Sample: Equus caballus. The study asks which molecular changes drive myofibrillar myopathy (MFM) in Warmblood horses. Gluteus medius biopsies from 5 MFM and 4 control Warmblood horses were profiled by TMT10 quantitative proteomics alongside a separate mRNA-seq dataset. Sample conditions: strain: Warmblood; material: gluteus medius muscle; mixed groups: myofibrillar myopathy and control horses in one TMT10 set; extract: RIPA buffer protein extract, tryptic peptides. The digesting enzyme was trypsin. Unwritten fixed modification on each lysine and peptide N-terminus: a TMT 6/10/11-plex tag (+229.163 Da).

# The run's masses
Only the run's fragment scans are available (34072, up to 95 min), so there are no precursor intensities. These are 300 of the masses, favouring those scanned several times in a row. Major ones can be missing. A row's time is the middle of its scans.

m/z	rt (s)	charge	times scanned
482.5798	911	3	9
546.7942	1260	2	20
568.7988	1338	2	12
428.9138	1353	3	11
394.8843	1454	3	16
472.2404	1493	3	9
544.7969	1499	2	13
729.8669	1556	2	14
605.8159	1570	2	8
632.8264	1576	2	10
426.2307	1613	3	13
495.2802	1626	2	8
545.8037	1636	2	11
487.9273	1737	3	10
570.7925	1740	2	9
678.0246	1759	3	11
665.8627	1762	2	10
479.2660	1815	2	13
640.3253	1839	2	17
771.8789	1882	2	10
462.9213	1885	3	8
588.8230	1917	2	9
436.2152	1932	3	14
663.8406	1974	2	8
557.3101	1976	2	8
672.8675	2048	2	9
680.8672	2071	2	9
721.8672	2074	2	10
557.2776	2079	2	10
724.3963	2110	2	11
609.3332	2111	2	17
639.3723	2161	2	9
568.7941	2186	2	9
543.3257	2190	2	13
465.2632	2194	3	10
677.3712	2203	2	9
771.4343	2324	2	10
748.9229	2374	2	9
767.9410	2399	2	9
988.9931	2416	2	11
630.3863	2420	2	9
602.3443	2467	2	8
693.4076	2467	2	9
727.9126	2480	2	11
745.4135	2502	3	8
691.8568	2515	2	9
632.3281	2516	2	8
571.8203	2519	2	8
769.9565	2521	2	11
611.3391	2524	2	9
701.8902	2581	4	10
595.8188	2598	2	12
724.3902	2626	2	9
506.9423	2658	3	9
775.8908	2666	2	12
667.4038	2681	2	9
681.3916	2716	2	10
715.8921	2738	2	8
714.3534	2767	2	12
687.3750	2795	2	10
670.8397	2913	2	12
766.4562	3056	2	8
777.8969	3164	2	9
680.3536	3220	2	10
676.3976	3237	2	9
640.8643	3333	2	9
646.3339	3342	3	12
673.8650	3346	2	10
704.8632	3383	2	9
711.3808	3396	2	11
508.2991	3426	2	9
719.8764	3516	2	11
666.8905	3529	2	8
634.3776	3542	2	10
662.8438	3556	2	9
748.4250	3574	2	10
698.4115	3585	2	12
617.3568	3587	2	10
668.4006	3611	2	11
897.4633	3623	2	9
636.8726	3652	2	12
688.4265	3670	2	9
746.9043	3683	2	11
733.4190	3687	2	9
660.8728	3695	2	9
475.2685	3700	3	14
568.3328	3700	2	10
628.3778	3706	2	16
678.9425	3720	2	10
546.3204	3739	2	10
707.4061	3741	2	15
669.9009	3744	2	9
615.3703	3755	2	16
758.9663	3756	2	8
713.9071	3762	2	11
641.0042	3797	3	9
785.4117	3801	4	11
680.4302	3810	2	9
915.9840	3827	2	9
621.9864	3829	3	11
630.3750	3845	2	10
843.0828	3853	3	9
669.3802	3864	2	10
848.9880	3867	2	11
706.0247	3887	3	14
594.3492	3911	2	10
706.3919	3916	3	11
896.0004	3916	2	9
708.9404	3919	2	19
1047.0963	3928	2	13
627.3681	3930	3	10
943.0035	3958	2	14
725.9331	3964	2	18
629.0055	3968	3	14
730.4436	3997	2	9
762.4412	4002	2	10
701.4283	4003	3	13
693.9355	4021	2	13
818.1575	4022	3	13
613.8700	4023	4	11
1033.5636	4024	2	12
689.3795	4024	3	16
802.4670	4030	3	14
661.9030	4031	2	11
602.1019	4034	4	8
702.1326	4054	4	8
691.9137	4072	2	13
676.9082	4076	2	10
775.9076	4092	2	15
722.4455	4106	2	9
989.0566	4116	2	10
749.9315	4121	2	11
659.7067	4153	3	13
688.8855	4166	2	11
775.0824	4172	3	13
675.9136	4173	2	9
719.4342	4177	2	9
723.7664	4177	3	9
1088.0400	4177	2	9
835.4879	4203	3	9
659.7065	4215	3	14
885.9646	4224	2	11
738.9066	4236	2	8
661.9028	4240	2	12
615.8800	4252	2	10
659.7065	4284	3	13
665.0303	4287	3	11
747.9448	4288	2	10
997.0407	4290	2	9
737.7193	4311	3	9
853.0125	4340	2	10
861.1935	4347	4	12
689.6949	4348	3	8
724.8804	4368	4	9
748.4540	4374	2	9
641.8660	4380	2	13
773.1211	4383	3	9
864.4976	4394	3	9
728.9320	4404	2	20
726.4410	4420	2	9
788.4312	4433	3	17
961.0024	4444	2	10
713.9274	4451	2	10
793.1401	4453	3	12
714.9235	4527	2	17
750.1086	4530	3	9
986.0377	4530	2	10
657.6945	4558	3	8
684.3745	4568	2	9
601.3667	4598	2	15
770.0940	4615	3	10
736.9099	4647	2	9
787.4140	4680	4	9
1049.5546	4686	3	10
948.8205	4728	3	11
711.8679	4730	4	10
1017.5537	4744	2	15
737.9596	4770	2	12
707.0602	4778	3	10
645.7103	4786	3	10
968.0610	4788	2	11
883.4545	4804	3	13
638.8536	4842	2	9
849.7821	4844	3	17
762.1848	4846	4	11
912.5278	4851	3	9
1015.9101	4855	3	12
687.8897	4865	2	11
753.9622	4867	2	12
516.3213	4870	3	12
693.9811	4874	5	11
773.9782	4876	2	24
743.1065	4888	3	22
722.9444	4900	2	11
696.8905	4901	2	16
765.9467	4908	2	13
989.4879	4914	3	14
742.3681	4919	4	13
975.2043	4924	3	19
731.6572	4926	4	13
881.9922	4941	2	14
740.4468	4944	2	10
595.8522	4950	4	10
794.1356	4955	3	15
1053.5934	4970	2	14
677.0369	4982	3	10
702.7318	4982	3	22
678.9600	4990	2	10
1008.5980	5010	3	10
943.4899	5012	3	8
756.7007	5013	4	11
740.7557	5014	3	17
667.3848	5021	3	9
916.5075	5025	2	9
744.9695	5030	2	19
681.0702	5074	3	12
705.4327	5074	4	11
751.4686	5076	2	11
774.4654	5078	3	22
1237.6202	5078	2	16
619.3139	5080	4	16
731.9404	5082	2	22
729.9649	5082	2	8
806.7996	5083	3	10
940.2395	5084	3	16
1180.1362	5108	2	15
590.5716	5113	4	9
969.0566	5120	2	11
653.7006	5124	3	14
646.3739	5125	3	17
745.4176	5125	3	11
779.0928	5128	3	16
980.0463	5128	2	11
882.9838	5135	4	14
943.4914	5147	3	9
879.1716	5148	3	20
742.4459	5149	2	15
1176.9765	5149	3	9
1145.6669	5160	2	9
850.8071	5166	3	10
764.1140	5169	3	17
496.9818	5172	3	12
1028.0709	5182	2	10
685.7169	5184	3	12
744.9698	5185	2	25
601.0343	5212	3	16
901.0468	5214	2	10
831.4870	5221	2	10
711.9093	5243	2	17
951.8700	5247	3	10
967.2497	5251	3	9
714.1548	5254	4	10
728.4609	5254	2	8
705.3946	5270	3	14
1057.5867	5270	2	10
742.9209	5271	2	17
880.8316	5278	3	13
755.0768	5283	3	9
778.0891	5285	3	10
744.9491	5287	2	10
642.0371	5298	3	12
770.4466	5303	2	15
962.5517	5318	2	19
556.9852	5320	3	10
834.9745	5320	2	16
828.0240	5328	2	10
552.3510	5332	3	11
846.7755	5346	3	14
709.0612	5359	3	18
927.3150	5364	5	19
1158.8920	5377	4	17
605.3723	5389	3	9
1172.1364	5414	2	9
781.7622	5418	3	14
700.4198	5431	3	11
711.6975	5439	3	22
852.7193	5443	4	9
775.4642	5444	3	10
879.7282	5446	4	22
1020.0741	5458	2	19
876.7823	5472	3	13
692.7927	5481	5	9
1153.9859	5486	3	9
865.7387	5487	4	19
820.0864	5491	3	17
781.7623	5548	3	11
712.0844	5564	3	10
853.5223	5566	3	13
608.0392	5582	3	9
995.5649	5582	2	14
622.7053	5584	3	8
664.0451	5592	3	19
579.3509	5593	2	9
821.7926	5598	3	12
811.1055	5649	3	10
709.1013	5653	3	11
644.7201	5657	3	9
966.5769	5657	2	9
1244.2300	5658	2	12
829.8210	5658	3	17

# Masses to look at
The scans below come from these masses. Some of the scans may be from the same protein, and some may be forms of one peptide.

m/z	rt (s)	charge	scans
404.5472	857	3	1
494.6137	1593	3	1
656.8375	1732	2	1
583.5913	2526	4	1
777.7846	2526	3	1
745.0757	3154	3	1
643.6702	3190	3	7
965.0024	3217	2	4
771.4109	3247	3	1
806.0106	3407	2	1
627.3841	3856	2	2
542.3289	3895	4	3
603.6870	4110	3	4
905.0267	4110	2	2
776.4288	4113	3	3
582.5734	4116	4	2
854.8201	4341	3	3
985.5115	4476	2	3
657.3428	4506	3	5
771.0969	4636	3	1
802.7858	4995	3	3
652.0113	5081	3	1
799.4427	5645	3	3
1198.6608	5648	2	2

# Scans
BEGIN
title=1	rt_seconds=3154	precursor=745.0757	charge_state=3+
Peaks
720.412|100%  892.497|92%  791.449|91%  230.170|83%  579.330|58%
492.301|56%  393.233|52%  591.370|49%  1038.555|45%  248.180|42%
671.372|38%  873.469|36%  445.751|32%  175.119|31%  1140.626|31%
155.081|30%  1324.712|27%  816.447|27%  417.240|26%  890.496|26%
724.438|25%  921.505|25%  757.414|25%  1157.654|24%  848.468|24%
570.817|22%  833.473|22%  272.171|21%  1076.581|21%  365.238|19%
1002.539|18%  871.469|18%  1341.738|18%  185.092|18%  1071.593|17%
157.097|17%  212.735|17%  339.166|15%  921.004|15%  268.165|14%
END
Peak assignments: 175.119 y1 +R | 272.171 y2 +P | 833.473 y8 | 417.240 y8^2 | 890.496 y9 +G | 445.751 y9^2 | 1157.654 y12 +PGL | 579.330 y12^2 | 1341.738 y14 +PS | 671.372 y14^2 | 757.414 y16^2 +AT | 871.469 y18^2 +VE | 921.004 y19^2 +V | 393.233 b1 +Y | 492.301 b2 +V | 591.370 b3 +V | 720.412 b4 +E | 791.449 b5 +A | 892.497 b6 +T | 1076.581 b8 +PS | 816.447 y8-17 | 873.469 y9-17 | 1140.626 y12-17 | 570.817 y12-17^2 | 1324.712 y14-17 | 365.238 a1 | 155.081 int PG | 157.097 int PS-28 | 185.092 int PS | 268.165 int PGL | 339.166 int PSPG | 230.170 intact tag | 921.505 y19^2 isotope
Candidates:
  YVVEATPSPGLGPGPGPRPR (0.99)
From: Synaptopodin 2-like protein (SYNPO2L, F7DZH1)

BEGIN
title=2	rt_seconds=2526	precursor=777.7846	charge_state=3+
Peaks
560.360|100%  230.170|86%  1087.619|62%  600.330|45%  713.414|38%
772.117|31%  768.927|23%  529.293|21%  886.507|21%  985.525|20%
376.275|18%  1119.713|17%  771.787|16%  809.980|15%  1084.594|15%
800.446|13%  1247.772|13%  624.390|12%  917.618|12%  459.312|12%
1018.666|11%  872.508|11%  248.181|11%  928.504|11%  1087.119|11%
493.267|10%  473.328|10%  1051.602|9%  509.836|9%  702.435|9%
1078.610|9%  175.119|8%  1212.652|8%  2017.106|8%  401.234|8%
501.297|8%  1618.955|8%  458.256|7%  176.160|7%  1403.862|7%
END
Peak assignments: 376.275 y1 +K | 560.360 y3 +PS | 917.618 y4 +K | 459.312 y4^2 | 1018.666 y5 +T | 509.836 y5^2 | 1119.713 y6 +T | 1247.772 y7 +Q | 624.390 y7^2 | 1403.862 y9 +GV | 702.435 y9^2 | 1618.955 y11 +SQ | 809.980 y11^2 | 401.234 b2 +GN | 458.256 b3 +G | 529.293 b4 +A | 600.330 b5 +A | 713.414 b6 +I | 800.446 b7 +S | 928.504 b8 +Q | 985.525 b9 +G | 1084.594 b10 +V | 1212.652 b11 +Q | 886.507 b14^2 +TTK | 501.297 a4 | 771.787 prec-18^3 | 772.117 prec-17^3 | 230.170 intact tag
Candidates:
  GNGAAISQGVQTTKPSK (0.99)
From: Immmunoglobulin lambda light chain variable region (IGL, A0A0A1E6F4)

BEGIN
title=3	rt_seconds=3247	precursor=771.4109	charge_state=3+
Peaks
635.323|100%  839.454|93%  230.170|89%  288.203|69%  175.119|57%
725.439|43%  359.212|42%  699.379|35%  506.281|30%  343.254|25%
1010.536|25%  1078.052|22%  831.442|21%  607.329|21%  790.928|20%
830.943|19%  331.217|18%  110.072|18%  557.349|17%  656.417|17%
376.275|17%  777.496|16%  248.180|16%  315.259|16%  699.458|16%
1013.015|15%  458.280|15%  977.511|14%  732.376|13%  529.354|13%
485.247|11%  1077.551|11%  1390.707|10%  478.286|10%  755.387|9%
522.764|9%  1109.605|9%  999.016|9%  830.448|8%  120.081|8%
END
Peak assignments: 175.119 y1 +R | 288.203 y2 +I | 699.379 y6 | 790.928 y16^2 | 839.454 y17^2 +P | 977.511 y19^2 +FE | 359.212 b1 +E | 506.281 b2 +F | 635.323 b3 +E | 732.376 b4 +P | 1013.015 b18^2 | 1010.536 y9-17 | 1109.605 y10-17 | 830.448 y17-18^2 | 830.943 y17-17^2 | 331.217 a1 | 478.286 a2 | 607.329 a3 | 120.081 imm F | 230.170 intact tag | 831.442 y17-17^2 isotope
Candidates:
  EFEPPSAGAAVTARPGQEIR (0.90)
From: Endoplasmic reticulum junction formation protein lunapark (LNPK, F6WGZ3)

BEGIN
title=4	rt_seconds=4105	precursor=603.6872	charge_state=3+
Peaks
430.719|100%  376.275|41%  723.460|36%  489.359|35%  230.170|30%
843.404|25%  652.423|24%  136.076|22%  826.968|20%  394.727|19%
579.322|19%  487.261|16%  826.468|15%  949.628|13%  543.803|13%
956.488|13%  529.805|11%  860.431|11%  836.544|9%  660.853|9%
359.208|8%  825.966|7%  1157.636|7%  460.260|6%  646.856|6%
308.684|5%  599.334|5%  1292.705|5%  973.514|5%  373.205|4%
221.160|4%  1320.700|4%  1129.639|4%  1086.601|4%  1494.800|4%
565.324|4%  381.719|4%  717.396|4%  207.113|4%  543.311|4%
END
Peak assignments: 376.275 y1 +K | 489.359 y2 +L | 652.423 y3 +Y | 723.460 y4 +A | 836.544 y5 +I | 949.628 y6 +L | 460.260 b2 +TE | 308.684 b3^2 +R | 373.205 b4^2 +E | 860.431 b5 +D | 430.719 b5^2 | 973.514 b6 +L | 487.261 b6^2 | 1086.601 b7 +I | 543.803 b7^2 | 1157.636 b8 +A | 579.322 b8^2 | 1320.700 b9 +Y | 660.853 b9^2 | 717.396 b10^2 +L | 599.334 b3-17 | 843.404 b5-17 | 956.488 b6-17 | 1129.639 a8 | 1292.705 a9 | 136.076 imm Y | 230.170 intact tag
Candidates:
  TEREDLIAYLK (0.99)
From: Cytochrome c (CYCS, P00004)

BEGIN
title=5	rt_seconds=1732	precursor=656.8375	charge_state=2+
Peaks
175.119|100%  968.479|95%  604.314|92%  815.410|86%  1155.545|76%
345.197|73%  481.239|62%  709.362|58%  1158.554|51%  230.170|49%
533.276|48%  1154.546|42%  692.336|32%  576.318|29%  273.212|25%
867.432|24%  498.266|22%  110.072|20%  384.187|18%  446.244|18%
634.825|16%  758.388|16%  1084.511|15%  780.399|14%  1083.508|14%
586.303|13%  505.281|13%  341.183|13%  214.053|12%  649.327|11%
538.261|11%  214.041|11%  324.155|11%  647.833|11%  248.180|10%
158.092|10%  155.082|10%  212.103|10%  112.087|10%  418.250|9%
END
Peak assignments: 175.119 y1 +R | 498.266 y4 +PPE | 709.362 y7 +PGG | 780.399 y8 +A | 867.432 y9 +S | 968.479 y10 +T | 345.197 b1 +D | 446.244 b2 +T | 533.276 b3 +S | 604.314 b4 +A | 758.388 b6 +PG | 815.410 b7 +G | 158.092 y1-17 | 384.187 y3-17 | 481.239 y4-17 | 538.261 y5-17 | 692.336 y7-17 | 586.303 b4-18 | 418.250 a2 | 505.281 a3 | 576.318 a4 | 647.833 prec-18^2 | 155.082 int PG | 212.103 int PGG | 324.155 int PPE | 112.087 imm R-17 | 230.170 intact tag
Candidates:
  DTSAPGGPPER (0.99)
From: Endoplasmic reticulum junction formation protein lunapark (LNPK, F6WGZ3)

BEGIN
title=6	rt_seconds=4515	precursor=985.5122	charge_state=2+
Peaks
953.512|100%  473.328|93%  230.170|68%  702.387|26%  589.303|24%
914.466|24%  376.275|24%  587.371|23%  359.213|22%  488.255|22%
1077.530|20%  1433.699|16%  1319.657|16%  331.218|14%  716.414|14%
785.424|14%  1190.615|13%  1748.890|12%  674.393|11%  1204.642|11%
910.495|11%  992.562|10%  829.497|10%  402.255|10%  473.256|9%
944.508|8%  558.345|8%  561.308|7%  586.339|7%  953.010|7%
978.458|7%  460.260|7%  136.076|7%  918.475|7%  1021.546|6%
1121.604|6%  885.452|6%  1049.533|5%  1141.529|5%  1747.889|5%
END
Peak assignments: 376.275 y1 +K | 473.328 y2 +P | 587.371 y3 +N | 716.414 y4 +E | 829.497 y5 +L | 992.562 y6 +Y | 1121.604 y7 +E | 561.308 y7^2 | 359.213 b1 +E | 488.255 b2 +E | 589.303 b3 +T | 702.387 b4 +L | 978.458 b6 +M[Oxidation]E | 1141.529 b7 +Y | 1204.642 y8-64 | 785.424 b5-64 | 914.466 b6-64 | 1077.530 b7-64 | 1190.615 b8-64 | 1319.657 b9-64 | 1433.699 b10-64 | 331.218 a1 | 460.260 a2 | 674.393 a4 | 953.512 prec-64^2 | 136.076 imm Y | 230.170 intact tag
Candidates:
  EETLM[Oxidation]EYLENPK (0.99)
From: Cytochrome c (CYCS, P00004)

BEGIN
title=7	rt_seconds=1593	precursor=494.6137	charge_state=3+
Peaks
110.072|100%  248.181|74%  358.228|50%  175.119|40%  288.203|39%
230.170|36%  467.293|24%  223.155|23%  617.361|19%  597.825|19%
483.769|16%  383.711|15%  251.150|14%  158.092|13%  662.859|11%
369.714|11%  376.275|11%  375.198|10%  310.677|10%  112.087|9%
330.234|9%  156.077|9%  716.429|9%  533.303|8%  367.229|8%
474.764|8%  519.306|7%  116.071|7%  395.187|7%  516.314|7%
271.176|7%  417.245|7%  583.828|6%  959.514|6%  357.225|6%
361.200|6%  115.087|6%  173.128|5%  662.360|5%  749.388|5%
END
Peak assignments: 175.119 y1 +R | 288.203 y2 +L | 417.245 y3 +E | 516.314 y4 +V | 617.361 y5 +T | 716.429 y6 +V | 959.514 y8 +NE | 367.229 b1 +H | 383.711 b4^2 +RNE | 483.769 b6^2 +VT | 533.303 b7^2 +V | 597.825 b8^2 +E | 158.092 y1-17 | 271.176 y2-17 | 310.677 b3-17^2 | 749.388 b4-17 | 375.198 b4-17^2 | 474.764 b6-18^2 | 110.072 imm H | 112.087 imm R-17 | 230.170 intact tag
Candidates:
  HRNEVTVELR (0.99)
From: Importin subunit alpha (KPNA3, A0A5F5PWB6)

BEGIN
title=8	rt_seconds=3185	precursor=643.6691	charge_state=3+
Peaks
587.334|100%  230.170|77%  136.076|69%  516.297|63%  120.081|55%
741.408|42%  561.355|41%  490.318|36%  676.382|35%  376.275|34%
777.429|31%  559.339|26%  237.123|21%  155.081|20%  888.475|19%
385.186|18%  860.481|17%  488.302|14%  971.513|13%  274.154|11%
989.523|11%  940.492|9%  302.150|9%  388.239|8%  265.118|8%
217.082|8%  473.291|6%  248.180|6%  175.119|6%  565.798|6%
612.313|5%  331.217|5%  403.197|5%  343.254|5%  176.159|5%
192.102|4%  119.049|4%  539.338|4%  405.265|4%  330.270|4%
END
Peak assignments: 376.275 y1 +K | 490.318 y2 +N | 561.355 y3 +A | 676.382 y4 +D | 777.429 y5 +T | 940.492 y6 +Y | 331.217 b1 +T | 388.239 b2 +G | 516.297 b3 +Q | 587.334 b4 +A | 741.408 b6 +PG | 888.475 b7 +F | 989.523 b8 +T | 473.291 y2-17 | 971.513 b8-18 | 488.302 a3 | 559.339 a4 | 860.481 a7 | 155.081 int PG | 217.082 int TD | 237.123 int TY-28 | 265.118 int TY | 302.150 int PGF | 403.197 int PGFT | 120.081 imm F | 136.076 imm Y | 230.170 intact tag
Candidates:
  TGQAPGFTYTDANK (0.99)
From: Cytochrome c (CYCS, P00004)

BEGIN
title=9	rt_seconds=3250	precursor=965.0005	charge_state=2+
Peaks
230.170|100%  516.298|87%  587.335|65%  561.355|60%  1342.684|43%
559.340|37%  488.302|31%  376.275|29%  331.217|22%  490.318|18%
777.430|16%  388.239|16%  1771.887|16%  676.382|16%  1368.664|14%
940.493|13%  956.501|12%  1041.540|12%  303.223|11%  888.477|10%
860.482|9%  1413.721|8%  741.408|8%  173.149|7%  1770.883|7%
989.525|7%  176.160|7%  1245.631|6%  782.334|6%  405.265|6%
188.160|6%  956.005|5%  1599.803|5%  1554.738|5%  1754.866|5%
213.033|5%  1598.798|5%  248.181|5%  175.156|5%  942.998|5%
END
Same neutral mass as scan 8, in a different charge state. The peaks in common include that scan's b7, b8, y1, y2, y3, y4, y5 and y6.
Peak assignments: 376.275 y1 +K | 490.318 y2 +N | 561.355 y3 +A | 676.382 y4 +D | 777.430 y5 +T | 940.493 y6 +Y | 1041.540 y7 +T | 1245.631 y9 +GF | 1342.684 y10 +P | 1413.721 y11 +A | 1598.798 y13 +GQ | 331.217 b1 +T | 388.239 b2 +G | 516.298 b3 +Q | 587.335 b4 +A | 741.408 b6 +PG | 888.477 b7 +F | 989.525 b8 +T | 1368.664 b11 +YTD | 303.223 a1 | 488.302 a3 | 559.340 a4 | 860.482 a7 | 956.005 prec-18^2 | 956.501 prec-17^2 | 230.170 intact tag | 1599.803 y13 isotope
Candidates:
  TGQAPGFTYTDANK (0.99)
From: Cytochrome c (CYCS, P00004)

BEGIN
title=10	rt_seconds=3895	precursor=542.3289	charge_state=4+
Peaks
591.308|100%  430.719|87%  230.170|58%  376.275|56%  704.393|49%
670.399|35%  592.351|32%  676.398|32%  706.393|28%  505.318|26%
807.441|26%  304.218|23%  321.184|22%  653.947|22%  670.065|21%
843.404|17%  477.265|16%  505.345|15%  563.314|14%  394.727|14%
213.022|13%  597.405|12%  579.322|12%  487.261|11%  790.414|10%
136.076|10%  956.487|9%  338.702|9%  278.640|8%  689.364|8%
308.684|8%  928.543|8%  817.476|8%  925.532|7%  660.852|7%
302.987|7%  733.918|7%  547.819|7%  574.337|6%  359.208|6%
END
Compared with scan 4, this peptide measures about 357.25 Da heavier. The peaks in common include scan 4's b3^2, b5^2, b6^2, b8^2, b9^2 and y1.
Peak assignments: 376.275 y1 +K | 505.345 y4^2 +YLK | 597.405 y6^2 +IA | 653.947 y7^2 +L | 308.684 b3^2 +TER | 430.719 b5^2 +ED | 487.261 b6^2 +L | 579.322 b8^2 +IA | 660.852 b9^2 +Y | 843.404 b5-17 | 956.487 b6-17 | 136.076 imm Y | 230.170 intact tag
Candidates:
  TEREDLIAYLKK (0.99)
From: Cytochrome c (CYCS, P00004)

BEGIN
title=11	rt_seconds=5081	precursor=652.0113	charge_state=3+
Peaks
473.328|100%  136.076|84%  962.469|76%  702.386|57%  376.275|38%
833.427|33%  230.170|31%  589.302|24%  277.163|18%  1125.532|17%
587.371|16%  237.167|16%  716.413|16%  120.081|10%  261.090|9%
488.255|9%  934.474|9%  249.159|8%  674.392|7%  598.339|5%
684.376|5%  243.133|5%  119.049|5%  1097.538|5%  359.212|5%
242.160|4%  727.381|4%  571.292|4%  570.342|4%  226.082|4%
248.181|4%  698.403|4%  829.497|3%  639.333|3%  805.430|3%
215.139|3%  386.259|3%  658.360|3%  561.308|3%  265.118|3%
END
Against scan 6, this peptide measures about 16.00 Da lighter. Recurring here: scan 6's b3, b4, y1, y2, y3, y4, y5 and y7^2. Moved by the same mass: that scan's b6 to 962.469, b7 to 1125.532.
Peak assignments: 376.275 y1 +K | 473.328 y2 +P | 237.167 y2^2 | 587.371 y3 +N | 716.413 y4 +E | 829.497 y5 +L | 561.308 y7^2 +EY | 359.212 b1 +E | 488.255 b2 +E | 589.302 b3 +T | 702.386 b4 +L | 833.427 b5 +M | 962.469 b6 +E | 1125.532 b7 +Y | 570.342 y3-17 | 698.403 y4-18 | 571.292 b3-18 | 684.376 b4-18 | 674.392 a4 | 805.430 a5 | 934.474 a6 | 1097.538 a7 | 215.139 int TL | 243.133 int LE | 261.090 int ME | 136.076 imm Y | 230.170 intact tag
Candidates:
  EETLMEYLENPK (0.99)
From: Cytochrome c (CYCS, P00004)

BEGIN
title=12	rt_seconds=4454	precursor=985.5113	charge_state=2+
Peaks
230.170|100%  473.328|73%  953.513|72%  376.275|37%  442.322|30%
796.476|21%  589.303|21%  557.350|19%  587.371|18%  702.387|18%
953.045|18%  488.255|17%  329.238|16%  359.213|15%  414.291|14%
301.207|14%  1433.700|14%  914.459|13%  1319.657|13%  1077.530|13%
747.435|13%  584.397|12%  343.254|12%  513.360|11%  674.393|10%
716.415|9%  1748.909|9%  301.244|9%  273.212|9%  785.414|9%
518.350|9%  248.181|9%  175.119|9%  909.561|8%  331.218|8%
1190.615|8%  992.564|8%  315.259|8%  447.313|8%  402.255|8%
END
The same precursor as scan 6. Shared peaks include that scan's b2, b3, b4, y1, y2, y3, y4 and y6.
Peak assignments: 376.275 y1 +K | 473.328 y2 +P | 587.371 y3 +N | 716.415 y4 +E | 992.564 y6 +YL | 359.213 b1 +E | 488.255 b2 +E | 589.303 b3 +T | 702.387 b4 +L | 1077.530 b7-64 | 1190.615 b8-64 | 1319.657 b9-64 | 1433.700 b10-64 | 331.218 a1 | 674.393 a4 | 953.513 prec-64^2 | 230.170 intact tag
Candidates:
  EETLM[Oxidation]EYLENPK (0.99)
From: Cytochrome c (CYCS, P00004)

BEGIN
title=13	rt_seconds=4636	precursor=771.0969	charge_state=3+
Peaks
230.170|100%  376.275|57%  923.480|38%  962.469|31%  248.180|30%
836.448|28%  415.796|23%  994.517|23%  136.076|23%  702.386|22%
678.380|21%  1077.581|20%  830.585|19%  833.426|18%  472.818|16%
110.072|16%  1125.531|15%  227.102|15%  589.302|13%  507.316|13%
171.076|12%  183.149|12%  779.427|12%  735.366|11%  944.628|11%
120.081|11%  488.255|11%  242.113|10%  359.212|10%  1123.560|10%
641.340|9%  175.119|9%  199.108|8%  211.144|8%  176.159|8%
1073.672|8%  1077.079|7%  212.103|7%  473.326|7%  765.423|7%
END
Relative to scan 11, this peptide measures about 357.26 Da heavier. The peaks in common include that scan's b1, b2, b3, b4, b5, b6, b7 and y1. Shifted by that mass, divided by the ion's charge: scan 11's y2 to 830.585 (y3 here), y2^2 to 415.796 (y3^2 here), y3 to 944.628 (y4 here), y4 to 1073.672 (y5 here).
Peak assignments: 376.275 y1 +K | 830.585 y3 +PK | 415.796 y3^2 | 944.628 y4 +N | 472.818 y4^2 | 1073.672 y5 +E | 359.212 b1 +E | 488.255 b2 +E | 589.302 b3 +T | 702.386 b4 +L | 833.426 b5 +M | 962.469 b6 +E | 1125.531 b7 +Y | 765.423 prec-17^3 | 136.076 imm Y | 230.170 intact tag
Candidates:
  EETLMEYLENPKK (0.99)
From: Cytochrome c (CYCS, P00004)

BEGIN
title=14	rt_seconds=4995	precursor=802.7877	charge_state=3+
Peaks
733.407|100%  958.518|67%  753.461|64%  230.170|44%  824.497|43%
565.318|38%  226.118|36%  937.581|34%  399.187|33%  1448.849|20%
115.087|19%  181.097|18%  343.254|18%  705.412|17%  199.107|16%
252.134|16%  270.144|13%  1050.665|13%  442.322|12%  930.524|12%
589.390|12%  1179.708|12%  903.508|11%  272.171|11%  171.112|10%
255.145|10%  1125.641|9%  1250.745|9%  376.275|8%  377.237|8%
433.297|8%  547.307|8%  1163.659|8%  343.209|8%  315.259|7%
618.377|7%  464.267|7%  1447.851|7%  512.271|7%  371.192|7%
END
Peak assignments: 272.171 y2 +PR | 343.209 y3 +A | 753.461 y7 | 824.497 y8 +A | 937.581 y9 +L | 1050.665 y10 +L | 1179.708 y11 +E | 1250.745 y12 +A | 1448.849 y14 +PT | 377.237 b1 +F | 464.267 b2 +S | 565.318 b3 +T | 733.407 b5 +PA | 958.518 b7 +PQ | 255.145 y2-17 | 547.307 b3-18 | 705.412 a5 | 930.524 a7 | 171.112 int TP-28 | 181.097 int TP-18 | 199.107 int TP | 226.118 int PQ | 252.134 int TPA-18 | 270.144 int TPA | 399.187 int PTAE | 512.271 int PTAEL | 230.170 intact tag
Candidates:
  FSTPAPQPTAELLAPTVLAPR (0.99)
From: Synaptopodin 2-like protein (SYNPO2L, F7DZH1)

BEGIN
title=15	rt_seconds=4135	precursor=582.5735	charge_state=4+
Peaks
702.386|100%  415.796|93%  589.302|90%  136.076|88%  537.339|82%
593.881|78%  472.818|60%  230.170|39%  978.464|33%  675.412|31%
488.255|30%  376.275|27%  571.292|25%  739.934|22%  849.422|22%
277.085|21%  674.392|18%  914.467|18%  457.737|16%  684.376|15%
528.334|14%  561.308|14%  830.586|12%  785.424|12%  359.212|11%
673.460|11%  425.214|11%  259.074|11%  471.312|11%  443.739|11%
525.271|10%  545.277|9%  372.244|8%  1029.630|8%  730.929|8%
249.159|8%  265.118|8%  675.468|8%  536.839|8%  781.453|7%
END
Compared with scan 13, this peptide measures about 16.00 Da heavier. The peaks in common include scan 13's b1, b2, b3, b4, y1, y3, y3^2 and y4^2. Shifted by that mass: that scan's b5 to 849.422, b6 to 978.464.
Peak assignments: 376.275 y1 +K | 830.586 y3 +PK | 415.796 y3^2 | 472.818 y4^2 +N | 537.339 y5^2 +E | 593.881 y6^2 +L | 675.412 y7^2 +Y | 739.934 y8^2 +E | 359.212 b1 +E | 488.255 b2 +E | 589.302 b3 +T | 702.386 b4 +L | 849.422 b5 +M[Oxidation] | 978.464 b6 +E | 528.334 y5-18^2 | 730.929 y8-18^2 | 571.292 b3-18 | 684.376 b4-18 | 785.424 b5-64 | 914.467 b6-64 | 561.308 a3 | 674.392 a4 | 259.074 int M[Oxidation]E-18 | 277.085 int M[Oxidation]E | 136.076 imm Y | 230.170 intact tag
Candidates:
  EETLM[Oxidation]EYLENPKK (0.99)
From: Cytochrome c (CYCS, P00004)

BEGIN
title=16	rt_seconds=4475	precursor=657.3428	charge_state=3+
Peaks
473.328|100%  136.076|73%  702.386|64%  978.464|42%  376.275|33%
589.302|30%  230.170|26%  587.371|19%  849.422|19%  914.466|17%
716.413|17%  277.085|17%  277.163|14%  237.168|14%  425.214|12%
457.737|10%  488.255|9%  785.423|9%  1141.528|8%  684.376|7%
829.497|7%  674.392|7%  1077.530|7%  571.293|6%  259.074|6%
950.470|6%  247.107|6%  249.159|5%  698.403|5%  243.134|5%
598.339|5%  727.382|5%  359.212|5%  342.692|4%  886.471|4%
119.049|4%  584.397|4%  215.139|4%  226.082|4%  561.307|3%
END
The same neutral mass as scan 12, in a different charge state and at about the same time. Recurring here: scan 12's b1, b2, b3, b4, y1, y2, y3 and y4.
Peak assignments: 376.275 y1 +K | 473.328 y2 +P | 237.168 y2^2 | 587.371 y3 +N | 716.413 y4 +E | 829.497 y5 +L | 561.307 y7^2 +EY | 359.212 b1 +E | 488.255 b2 +E | 589.302 b3 +T | 702.386 b4 +L | 849.422 b5 +M[Oxidation] | 978.464 b6 +E | 1141.528 b7 +Y | 698.403 y4-18 | 571.293 b3-18 | 684.376 b4-18 | 785.423 b5-64 | 914.466 b6-64 | 1077.530 b7-64 | 674.392 a4 | 950.470 a6 | 215.139 int TL | 243.134 int LE | 259.074 int M[Oxidation]E-18 | 277.085 int M[Oxidation]E | 136.076 imm Y | 230.170 intact tag
Candidates:
  EETLM[Oxidation]EYLENPK (0.99)
From: Cytochrome c (CYCS, P00004)

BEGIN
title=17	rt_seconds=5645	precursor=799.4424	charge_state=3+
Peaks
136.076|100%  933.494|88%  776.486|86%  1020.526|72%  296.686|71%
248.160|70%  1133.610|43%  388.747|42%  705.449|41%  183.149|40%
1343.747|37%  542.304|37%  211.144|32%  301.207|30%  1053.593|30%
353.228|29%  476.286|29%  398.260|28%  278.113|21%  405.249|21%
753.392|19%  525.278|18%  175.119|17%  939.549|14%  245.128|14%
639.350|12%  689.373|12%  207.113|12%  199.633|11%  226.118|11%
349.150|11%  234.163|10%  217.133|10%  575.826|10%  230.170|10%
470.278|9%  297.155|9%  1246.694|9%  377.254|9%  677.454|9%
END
Peak assignments: 175.119 y1 +R | 542.304 y5 | 689.373 y6 +F | 933.494 y8 +PF | 1020.526 y9 +S | 1133.610 y10 +L | 1246.694 y11 +L | 1343.747 y12 +P | 301.207 b1 +A | 398.260 b2 +P | 705.449 b5 +PPI | 776.486 b6 +A | 939.549 b7 +Y | 1053.593 b8 +N | 525.278 y5-17 | 677.454 a5 | 183.149 int PI-28 | 211.144 int PI | 217.133 int PF-28 | 226.118 int PQ | 245.128 int PF | 278.113 int YN | 297.155 int PQA | 349.150 int AYN | 405.249 int PPPI | 476.286 int PPPIA | 639.350 int PPPIAY | 136.076 imm Y | 230.170 intact tag
Candidates:
  APPPIAYNPLLSPFFPQAAR (0.99)
From: Synaptopodin 2-like protein (SYNPO2L, F7DZH1)

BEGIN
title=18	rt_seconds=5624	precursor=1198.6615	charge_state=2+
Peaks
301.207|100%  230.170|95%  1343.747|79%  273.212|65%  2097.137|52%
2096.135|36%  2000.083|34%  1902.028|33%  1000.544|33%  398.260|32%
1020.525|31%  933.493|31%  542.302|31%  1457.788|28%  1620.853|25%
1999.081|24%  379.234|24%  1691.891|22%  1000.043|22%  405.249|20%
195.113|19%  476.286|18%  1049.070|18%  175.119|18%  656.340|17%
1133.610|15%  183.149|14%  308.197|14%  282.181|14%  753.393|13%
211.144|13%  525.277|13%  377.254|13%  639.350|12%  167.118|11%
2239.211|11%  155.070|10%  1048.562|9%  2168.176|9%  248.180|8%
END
Same neutral mass as scan 17, in a different charge state and at about the same time. Recurring here: scan 17's b1, b2, y1, y5, y8, y9, y10 and y12.
Peak assignments: 175.119 y1 +R | 542.302 y5 | 933.493 y8 +PFF | 1020.525 y9 +S | 1133.610 y10 +L | 1343.747 y12 +PL | 1457.788 y13 +N | 1620.853 y14 +Y | 1691.891 y15 +A | 1902.028 y17 +PI | 1999.081 y18 +P | 1000.043 y18^2 | 2096.135 y19 +P | 1048.562 y19^2 | 301.207 b1 +A | 398.260 b2 +P | 525.277 y5-17 | 273.212 a1 | 167.118 int PP-28 | 183.149 int PI-28 | 195.113 int PP | 211.144 int PI | 282.181 int PIA | 308.197 int PPI | 379.234 int PPIA | 405.249 int PPPI | 476.286 int PPPIA | 639.350 int PPPIAY | 656.340 int PPIAYN | 230.170 intact tag | 1000.544 y18^2 isotope | 1049.070 y19^2 isotope | 2000.083 y18 isotope | 2097.137 y19 isotope
Candidates:
  APPPIAYNPLLSPFFPQAAR (0.99)
From: Synaptopodin 2-like protein (SYNPO2L, F7DZH1)

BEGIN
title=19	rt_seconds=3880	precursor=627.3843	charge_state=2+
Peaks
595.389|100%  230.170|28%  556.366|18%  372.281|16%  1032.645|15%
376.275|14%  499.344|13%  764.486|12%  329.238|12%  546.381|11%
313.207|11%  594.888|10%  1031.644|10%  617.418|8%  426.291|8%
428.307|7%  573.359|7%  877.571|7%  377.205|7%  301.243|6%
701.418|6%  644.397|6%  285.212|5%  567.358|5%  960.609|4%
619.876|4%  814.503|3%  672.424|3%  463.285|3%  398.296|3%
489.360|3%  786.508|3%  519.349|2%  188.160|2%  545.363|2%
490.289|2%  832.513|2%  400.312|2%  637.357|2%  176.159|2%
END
Peak assignments: 376.275 y1 +K | 489.360 y2 +I | 546.381 y3 +G | 617.418 y4 +A | 764.486 y5 +F | 877.571 y6 +I | 377.205 b1 +M[Oxidation] | 490.289 b2 +I | 637.357 b3 +F | 426.291 b2-64 | 573.359 b3-64 | 644.397 b4-64 | 701.418 b5-64 | 814.503 b6-64 | 595.389 prec-64^2 | 230.170 intact tag
Candidates:
  M[Oxidation]IFAGIK (0.85)
  M[Oxidation]IFAGLK (0.10)
Leucine and isoleucine cannot be told apart here.
From: Cytochrome c (CYCS, P00004)

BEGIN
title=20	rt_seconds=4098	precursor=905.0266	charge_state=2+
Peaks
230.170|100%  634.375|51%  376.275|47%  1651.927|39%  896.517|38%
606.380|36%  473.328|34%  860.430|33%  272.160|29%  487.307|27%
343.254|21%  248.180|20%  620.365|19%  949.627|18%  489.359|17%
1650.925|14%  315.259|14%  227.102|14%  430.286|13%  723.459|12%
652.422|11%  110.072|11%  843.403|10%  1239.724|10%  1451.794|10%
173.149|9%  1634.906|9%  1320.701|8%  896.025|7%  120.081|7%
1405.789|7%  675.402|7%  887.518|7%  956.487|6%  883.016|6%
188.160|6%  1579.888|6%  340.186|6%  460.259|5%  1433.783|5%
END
Same neutral mass as scan 4, at another charge and at about the same time. The peaks in common include that scan's b2, b5, b9, y1, y2, y3, y4 and y6.
Peak assignments: 376.275 y1 +K | 489.359 y2 +L | 652.422 y3 +Y | 723.459 y4 +A | 949.627 y6 +LI | 675.402 y9^2 +RED | 460.259 b2 +TE | 860.430 b5 +RED | 1320.701 b9 | 1433.783 b10 +L | 843.403 b5-17 | 956.487 b6-17 | 1405.789 a10 | 896.025 prec-18^2 | 896.517 prec-17^2 | 230.170 intact tag
Candidates:
  TEREDLIAYLK (0.99)
From: Cytochrome c (CYCS, P00004)

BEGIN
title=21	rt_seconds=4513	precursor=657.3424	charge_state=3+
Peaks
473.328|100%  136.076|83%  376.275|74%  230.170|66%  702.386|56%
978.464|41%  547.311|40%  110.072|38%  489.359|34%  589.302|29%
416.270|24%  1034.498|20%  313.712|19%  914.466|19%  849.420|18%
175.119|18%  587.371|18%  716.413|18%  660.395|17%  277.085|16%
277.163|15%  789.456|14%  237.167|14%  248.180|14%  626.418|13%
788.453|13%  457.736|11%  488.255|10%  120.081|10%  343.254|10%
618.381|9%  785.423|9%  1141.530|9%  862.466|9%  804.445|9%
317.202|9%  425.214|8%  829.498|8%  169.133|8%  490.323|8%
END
Same precursor as scan 16. Shared peaks include that scan's b6, b7, y1, y2, y2^2, y3, y4 and y5.
Peak assignments: 376.275 y1 +K | 473.328 y2 +P | 237.167 y2^2 | 587.371 y3 +N | 716.413 y4 +E | 829.498 y5 +L | 488.255 b2 +EE | 589.302 b3 +T | 702.386 b4 +L | 849.420 b5 +M[Oxidation] | 978.464 b6 +E | 1141.530 b7 +Y | 785.423 b5-64 | 914.466 b6-64 | 277.085 int M[Oxidation]E | 136.076 imm Y | 230.170 intact tag
Candidates:
  EETLM[Oxidation]EYLENPK (0.99)
From: Cytochrome c (CYCS, P00004)

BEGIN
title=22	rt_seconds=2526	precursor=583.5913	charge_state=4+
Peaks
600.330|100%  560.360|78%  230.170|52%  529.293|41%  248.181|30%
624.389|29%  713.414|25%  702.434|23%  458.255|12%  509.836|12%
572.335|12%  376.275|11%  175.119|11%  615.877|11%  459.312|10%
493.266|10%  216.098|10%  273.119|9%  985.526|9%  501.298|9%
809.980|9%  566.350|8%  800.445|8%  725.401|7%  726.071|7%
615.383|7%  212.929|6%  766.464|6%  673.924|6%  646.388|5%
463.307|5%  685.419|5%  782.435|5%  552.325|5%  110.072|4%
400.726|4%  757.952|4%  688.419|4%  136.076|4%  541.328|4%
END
The same neutral mass as scan 2, at another charge and at about the same time. The peaks in common include that scan's b9, y1, y3, y4^2, y5^2, y7^2, y9^2 and y11^2.
Peak assignments: 376.275 y1 +K | 463.307 y2 +S | 560.360 y3 +P | 459.312 y4^2 +K | 509.836 y5^2 +T | 624.389 y7^2 +QT | 673.924 y8^2 +V | 702.434 y9^2 +G | 766.464 y10^2 +Q | 809.980 y11^2 +S | 458.255 b3 +GNG | 529.293 b4 +A | 600.330 b5 +A | 713.414 b6 +I | 800.445 b7 +S | 985.526 b9 +QG | 615.383 y7-18^2 | 615.877 y7-17^2 | 757.952 y10-17^2 | 782.435 b7-18 | 501.298 a4 | 572.335 a5 | 685.419 a6 | 216.098 int SQ | 273.119 int SQG | 688.419 int QTTK | 230.170 intact tag
Candidates:
  GNGAAISQGVQTTKPSK (0.99)
From: Immmunoglobulin lambda light chain variable region (IGL, A0A0A1E6F4)

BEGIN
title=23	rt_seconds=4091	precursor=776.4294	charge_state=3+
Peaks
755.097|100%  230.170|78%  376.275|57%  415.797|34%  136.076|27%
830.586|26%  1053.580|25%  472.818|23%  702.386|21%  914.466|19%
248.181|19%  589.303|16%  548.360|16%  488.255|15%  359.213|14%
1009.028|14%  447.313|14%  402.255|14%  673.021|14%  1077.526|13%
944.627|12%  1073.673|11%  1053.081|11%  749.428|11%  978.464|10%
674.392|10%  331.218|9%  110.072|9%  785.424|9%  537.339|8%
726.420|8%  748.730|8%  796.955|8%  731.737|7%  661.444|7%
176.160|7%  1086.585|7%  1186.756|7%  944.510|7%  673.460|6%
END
Same neutral mass as scan 15, in a different charge state. Shared peaks include that scan's b3, b4, b6, y1, y3, y3^2, y4^2 and y5^2.
Peak assignments: 376.275 y1 +K | 830.586 y3 +PK | 415.797 y3^2 | 944.627 y4 +N | 472.818 y4^2 | 1073.673 y5 +E | 537.339 y5^2 | 1186.756 y6 +L | 359.213 b1 +E | 488.255 b2 +E | 589.303 b3 +T | 702.386 b4 +L | 978.464 b6 +M[Oxidation]E | 785.424 b5-64 | 914.466 b6-64 | 1077.526 b7-64 | 331.218 a1 | 674.392 a4 | 755.097 prec-64^3 | 136.076 imm Y | 230.170 intact tag
Candidates:
  EETLM[Oxidation]EYLENPKK (0.99)
From: Cytochrome c (CYCS, P00004)

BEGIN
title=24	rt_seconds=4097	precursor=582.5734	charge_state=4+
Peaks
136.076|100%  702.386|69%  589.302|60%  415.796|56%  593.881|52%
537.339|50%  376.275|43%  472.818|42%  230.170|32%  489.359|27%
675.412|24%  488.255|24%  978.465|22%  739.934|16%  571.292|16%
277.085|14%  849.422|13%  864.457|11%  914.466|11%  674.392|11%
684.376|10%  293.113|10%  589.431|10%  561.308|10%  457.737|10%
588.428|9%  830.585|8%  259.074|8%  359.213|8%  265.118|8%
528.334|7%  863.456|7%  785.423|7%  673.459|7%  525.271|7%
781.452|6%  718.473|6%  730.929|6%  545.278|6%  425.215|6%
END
Same precursor as scan 15. The peaks in common include that scan's y1, y3, y3^2, y4^2, y5^2, y6^2, y7^2 and y8^2.
Peak assignments: 376.275 y1 +K | 830.585 y3 +PK | 415.796 y3^2 | 472.818 y4^2 +N | 537.339 y5^2 +E | 593.881 y6^2 +L | 675.412 y7^2 +Y | 739.934 y8^2 +E | 359.213 b1 +E | 488.255 b2 +E | 589.302 b3 +T | 702.386 b4 +L | 849.422 b5 +M[Oxidation] | 978.465 b6 +E | 528.334 y5-18^2 | 730.929 y8-18^2 | 571.292 b3-18 | 684.376 b4-18 | 785.423 b5-64 | 914.466 b6-64 | 561.308 a3 | 674.392 a4 | 259.074 int M[Oxidation]E-18 | 265.118 int EY-28 | 277.085 int M[Oxidation]E | 293.113 int EY | 136.076 imm Y | 230.170 intact tag
Candidates:
  EETLM[Oxidation]EYLENPKK (0.99)
From: Cytochrome c (CYCS, P00004)

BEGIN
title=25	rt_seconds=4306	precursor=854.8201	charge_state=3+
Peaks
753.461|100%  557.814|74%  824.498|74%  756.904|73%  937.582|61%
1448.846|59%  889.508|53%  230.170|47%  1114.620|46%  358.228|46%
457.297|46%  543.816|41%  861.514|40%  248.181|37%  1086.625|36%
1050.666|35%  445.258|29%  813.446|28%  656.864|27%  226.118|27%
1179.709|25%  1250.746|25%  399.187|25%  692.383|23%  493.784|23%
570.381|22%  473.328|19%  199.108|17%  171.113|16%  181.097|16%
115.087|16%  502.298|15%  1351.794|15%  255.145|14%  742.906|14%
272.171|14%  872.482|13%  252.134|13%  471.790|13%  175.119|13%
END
Against scan 14, this peptide measures about 156.10 Da heavier. Recurring here: that scan's y2, y7, y8, y9, y10, y11, y12 and y14. Shifted by that mass: scan 14's b5 to 889.508 (b6 here), b7 to 1114.620 (b8 here).
Peak assignments: 175.119 y1 +R | 272.171 y2 +P | 753.461 y7 | 824.498 y8 +A | 937.582 y9 +L | 1050.666 y10 +L | 1179.709 y11 +E | 1250.746 y12 +A | 1351.794 y13 +T | 1448.846 y14 +P | 889.508 b6 | 445.258 b6^2 | 493.784 b7^2 +P | 1114.620 b8 +Q | 557.814 b8^2 | 656.864 b10^2 +PT | 692.383 b11^2 +A | 756.904 b12^2 +E | 813.446 b13^2 +L | 255.145 y2-17 | 872.482 b6-17 | 861.514 a6 | 1086.625 a8 | 171.113 int TP-28 | 181.097 int TP-18 | 199.108 int TP | 226.118 int PQ | 399.187 int PTAE | 230.170 intact tag
Candidates:
  RFSTPAPQPTAELLAPTVLAPR (0.99)
From: Synaptopodin 2-like protein (SYNPO2L, F7DZH1)

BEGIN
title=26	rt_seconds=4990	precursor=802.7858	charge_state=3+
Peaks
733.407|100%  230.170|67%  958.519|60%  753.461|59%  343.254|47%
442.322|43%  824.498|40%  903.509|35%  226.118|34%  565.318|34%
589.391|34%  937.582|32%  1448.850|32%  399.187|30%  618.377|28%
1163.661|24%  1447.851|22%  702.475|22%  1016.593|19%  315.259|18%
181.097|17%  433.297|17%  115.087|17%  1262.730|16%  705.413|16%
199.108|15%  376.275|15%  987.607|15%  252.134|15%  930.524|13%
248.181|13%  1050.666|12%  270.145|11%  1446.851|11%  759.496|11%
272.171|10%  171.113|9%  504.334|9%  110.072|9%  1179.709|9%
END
Same precursor as scan 14 and at about the same time. The peaks in common include scan 14's b7, y2, y7, y8, y9, y10, y11 and y14.
Peak assignments: 272.171 y2 +PR | 753.461 y7 | 824.498 y8 +A | 937.582 y9 +L | 1050.666 y10 +L | 1179.709 y11 +E | 1448.850 y14 +PTA | 565.318 b3 +FST | 733.407 b5 +PA | 958.519 b7 +PQ | 705.413 a5 | 930.524 a7 | 252.134 int TPA-18 | 270.145 int TPA | 399.187 int PTAE | 230.170 intact tag
Candidates:
  FSTPAPQPTAELLAPTVLAPR (0.90)
From: Synaptopodin 2-like protein (SYNPO2L, F7DZH1)
Probable co-eluting peptide: LVFLGLDNAGK/2 at m/z 802.99, with 376.275 y1 | 433.297 y2 | 442.322 b2 | 504.334 y3 | 589.391 b3 | 618.377 y4 | 702.475 b4 | 759.496 b5 | 903.509 y7 | 987.607 b7 | 1016.593 y8 | 1163.661 y9 | 1262.730 y10

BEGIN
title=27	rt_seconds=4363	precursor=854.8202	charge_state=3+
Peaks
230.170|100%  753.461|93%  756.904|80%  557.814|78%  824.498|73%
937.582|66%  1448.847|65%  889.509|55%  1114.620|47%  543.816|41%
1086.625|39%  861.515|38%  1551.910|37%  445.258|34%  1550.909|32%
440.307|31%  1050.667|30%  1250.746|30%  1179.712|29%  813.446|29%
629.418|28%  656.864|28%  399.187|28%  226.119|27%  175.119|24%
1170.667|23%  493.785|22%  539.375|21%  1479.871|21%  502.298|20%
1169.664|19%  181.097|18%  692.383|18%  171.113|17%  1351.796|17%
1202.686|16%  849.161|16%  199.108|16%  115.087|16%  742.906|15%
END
The same precursor as scan 25. Shared peaks include that scan's y7, y8, y9, y10, y11, y12, y13 and y14.
Peak assignments: 175.119 y1 +R | 753.461 y7 | 824.498 y8 +A | 937.582 y9 +L | 1050.667 y10 +L | 1179.712 y11 +E | 1250.746 y12 +A | 1351.796 y13 +T | 1448.847 y14 +P | 889.509 b6 | 445.258 b6^2 | 493.785 b7^2 +P | 1114.620 b8 +Q | 557.814 b8^2 | 656.864 b10^2 +PT | 692.383 b11^2 +A | 756.904 b12^2 +E | 813.446 b13^2 +L | 861.515 a6 | 1086.625 a8 | 171.113 int TP-28 | 181.097 int TP-18 | 199.108 int TP | 226.119 int PQ | 399.187 int PTAE | 230.170 intact tag
Candidates:
  RFSTPAPQPTAELLAPTVLAPR (0.99)
From: Synaptopodin 2-like protein (SYNPO2L, F7DZH1)

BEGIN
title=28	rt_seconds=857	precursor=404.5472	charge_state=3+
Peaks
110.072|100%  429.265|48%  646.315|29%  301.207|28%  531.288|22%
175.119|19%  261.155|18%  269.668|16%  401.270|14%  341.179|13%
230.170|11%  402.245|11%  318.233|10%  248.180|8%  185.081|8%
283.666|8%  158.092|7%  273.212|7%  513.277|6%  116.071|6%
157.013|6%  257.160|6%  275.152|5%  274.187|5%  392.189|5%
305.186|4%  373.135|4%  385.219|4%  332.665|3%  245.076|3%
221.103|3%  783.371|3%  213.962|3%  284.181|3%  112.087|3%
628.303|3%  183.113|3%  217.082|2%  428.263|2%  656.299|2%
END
Peak assignments: 175.119 y1 +R | 274.187 y2 +V | 402.245 y3 +Q | 531.288 y4 +E | 646.315 y5 +D | 783.371 y6 +H | 392.189 y6^2 | 301.207 b1 +A | 429.265 b2 +Q | 283.666 b3^2 +H | 341.179 b4^2 +D | 158.092 y1-17 | 257.160 y2-17 | 385.219 y3-17 | 513.277 y4-18 | 628.303 y5-18 | 275.152 b3-17^2 | 332.665 b4-17^2 | 273.212 a1 | 401.270 a2 | 217.082 int DE-28 | 245.076 int DE | 373.135 int DEQ | 110.072 imm H | 112.087 imm R-17 | 230.170 intact tag
Candidates:
  AQHDEQVR (0.99)
From: Lamin-B2 (LMNB2, A0A3Q2HU54)

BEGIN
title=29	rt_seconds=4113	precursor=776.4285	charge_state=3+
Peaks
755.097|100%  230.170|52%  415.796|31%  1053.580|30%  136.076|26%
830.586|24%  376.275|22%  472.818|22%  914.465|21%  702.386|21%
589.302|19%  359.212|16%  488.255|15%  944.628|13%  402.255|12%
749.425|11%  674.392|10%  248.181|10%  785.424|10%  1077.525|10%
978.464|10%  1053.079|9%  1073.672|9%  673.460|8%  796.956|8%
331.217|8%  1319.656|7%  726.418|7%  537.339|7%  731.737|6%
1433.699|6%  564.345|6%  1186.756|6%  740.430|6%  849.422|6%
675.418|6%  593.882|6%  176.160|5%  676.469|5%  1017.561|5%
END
The same neutral mass as scan 24, in a different charge state and at about the same time. Recurring here: that scan's b6, y1, y3, y3^2, y4^2, y5^2, y6^2 and y7^2.
Peak assignments: 376.275 y1 +K | 830.586 y3 +PK | 415.796 y3^2 | 944.628 y4 +N | 472.818 y4^2 | 1073.672 y5 +E | 537.339 y5^2 | 1186.756 y6 +L | 593.882 y6^2 | 675.418 y7^2 +Y | 359.212 b1 +E | 488.255 b2 +E | 589.302 b3 +T | 702.386 b4 +L | 849.422 b5 +M[Oxidation] | 978.464 b6 +E | 785.424 b5-64 | 914.465 b6-64 | 1077.525 b7-64 | 1319.656 b9-64 | 1433.699 b10-64 | 331.217 a1 | 674.392 a4 | 755.097 prec-64^3 | 136.076 imm Y | 230.170 intact tag
Candidates:
  EETLM[Oxidation]EYLENPKK (0.99)
From: Cytochrome c (CYCS, P00004)

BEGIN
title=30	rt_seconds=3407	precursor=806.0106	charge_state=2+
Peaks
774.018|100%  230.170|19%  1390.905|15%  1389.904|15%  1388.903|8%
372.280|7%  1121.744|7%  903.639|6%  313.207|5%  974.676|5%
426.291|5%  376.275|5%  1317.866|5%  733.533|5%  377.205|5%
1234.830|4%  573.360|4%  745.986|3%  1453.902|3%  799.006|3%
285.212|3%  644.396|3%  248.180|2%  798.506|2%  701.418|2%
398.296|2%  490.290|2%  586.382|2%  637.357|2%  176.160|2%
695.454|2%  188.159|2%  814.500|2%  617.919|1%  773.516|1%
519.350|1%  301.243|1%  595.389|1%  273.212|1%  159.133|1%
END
Relative to scan 19, this peptide measures about 357.25 Da heavier. Shared peaks include scan 19's b1, b2, b3 and y1. Moved by the same mass: that scan's y3 to 903.639 (y4 here), y4 to 974.676 (y5 here), y5 to 1121.744 (y6 here), y6 to 1234.830 (y7 here).
Peak assignments: 376.275 y1 +K | 733.533 y2 +K | 903.639 y4 +GI | 974.676 y5 +A | 1121.744 y6 +F | 1234.830 y7 +I | 617.919 y7^2 | 377.205 b1 +M[Oxidation] | 490.290 b2 +I | 637.357 b3 +F | 426.291 b2-64 | 573.360 b3-64 | 644.396 b4-64 | 701.418 b5-64 | 814.500 b6-64 | 774.018 prec-64^2 | 230.170 intact tag
Candidates:
  M[Oxidation]IFAGIKK (0.85)
  M[Oxidation]IFAGLKK (0.10)
Leucine and isoleucine cannot be told apart here.
From: Cytochrome c (CYCS, P00004)

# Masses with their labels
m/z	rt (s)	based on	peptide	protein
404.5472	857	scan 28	AQHDEQVR	LMNB2
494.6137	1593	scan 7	HRNEVTVELR	KPNA3
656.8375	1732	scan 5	DTSAPGGPPER	LNPK
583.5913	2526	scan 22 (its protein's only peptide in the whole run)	GNGAAISQGVQTTKPSK	IGL (rests on one peptide)
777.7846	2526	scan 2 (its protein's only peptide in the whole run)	GNGAAISQGVQTTKPSK	IGL (rests on one peptide)
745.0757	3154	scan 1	YVVEATPSPGLGPGPGPRPR	SYNPO2L
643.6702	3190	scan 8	TGQAPGFTYTDANK	CYCS
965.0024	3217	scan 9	TGQAPGFTYTDANK	CYCS
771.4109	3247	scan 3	EFEPPSAGAAVTARPGQEIR	LNPK
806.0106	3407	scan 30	M[Oxidation]IFAGIKK	CYCS
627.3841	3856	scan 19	M[Oxidation]IFAGIK	CYCS
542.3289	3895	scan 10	TEREDLIAYLKK	CYCS
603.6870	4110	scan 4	TEREDLIAYLK	CYCS
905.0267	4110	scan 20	TEREDLIAYLK	CYCS
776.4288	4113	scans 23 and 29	EETLM[Oxidation]EYLENPKK	CYCS
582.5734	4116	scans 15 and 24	EETLM[Oxidation]EYLENPKK	CYCS
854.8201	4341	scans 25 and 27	RFSTPAPQPTAELLAPTVLAPR	SYNPO2L
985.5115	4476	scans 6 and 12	EETLM[Oxidation]EYLENPK	CYCS
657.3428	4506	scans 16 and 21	EETLM[Oxidation]EYLENPK	CYCS
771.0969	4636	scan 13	EETLMEYLENPKK	CYCS
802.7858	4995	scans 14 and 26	FSTPAPQPTAELLAPTVLAPR	SYNPO2L
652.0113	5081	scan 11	EETLMEYLENPK	CYCS
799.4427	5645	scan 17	APPPIAYNPLLSPFFPQAAR	SYNPO2L
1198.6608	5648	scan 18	APPPIAYNPLLSPFFPQAAR	SYNPO2L

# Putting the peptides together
- Scans 1, 14, 17, 18, 25, 26 and 27: 4 peptides of Synaptopodin 2-like protein (SYNPO2L, F7DZH1). These scans cover residues 821-840, 860-879 and 943-964 of its 1031 residues.
- Scans 3 and 5: 2 peptides of Endoplasmic reticulum junction formation protein lunapark (LNPK, F6WGZ3). These scans cover residues 148-167 and 200-210 of its 429 residues.
- Scans 4, 6, 8, 9, 10, 11, 12, 13, 15, 16, 19, 20, 21, 23, 24, 29 and 30: 7 peptides of Cytochrome c (CYCS, P00004). These scans cover residues 41-54, 62-74, 81-88 and 90-101 of its 105 residues.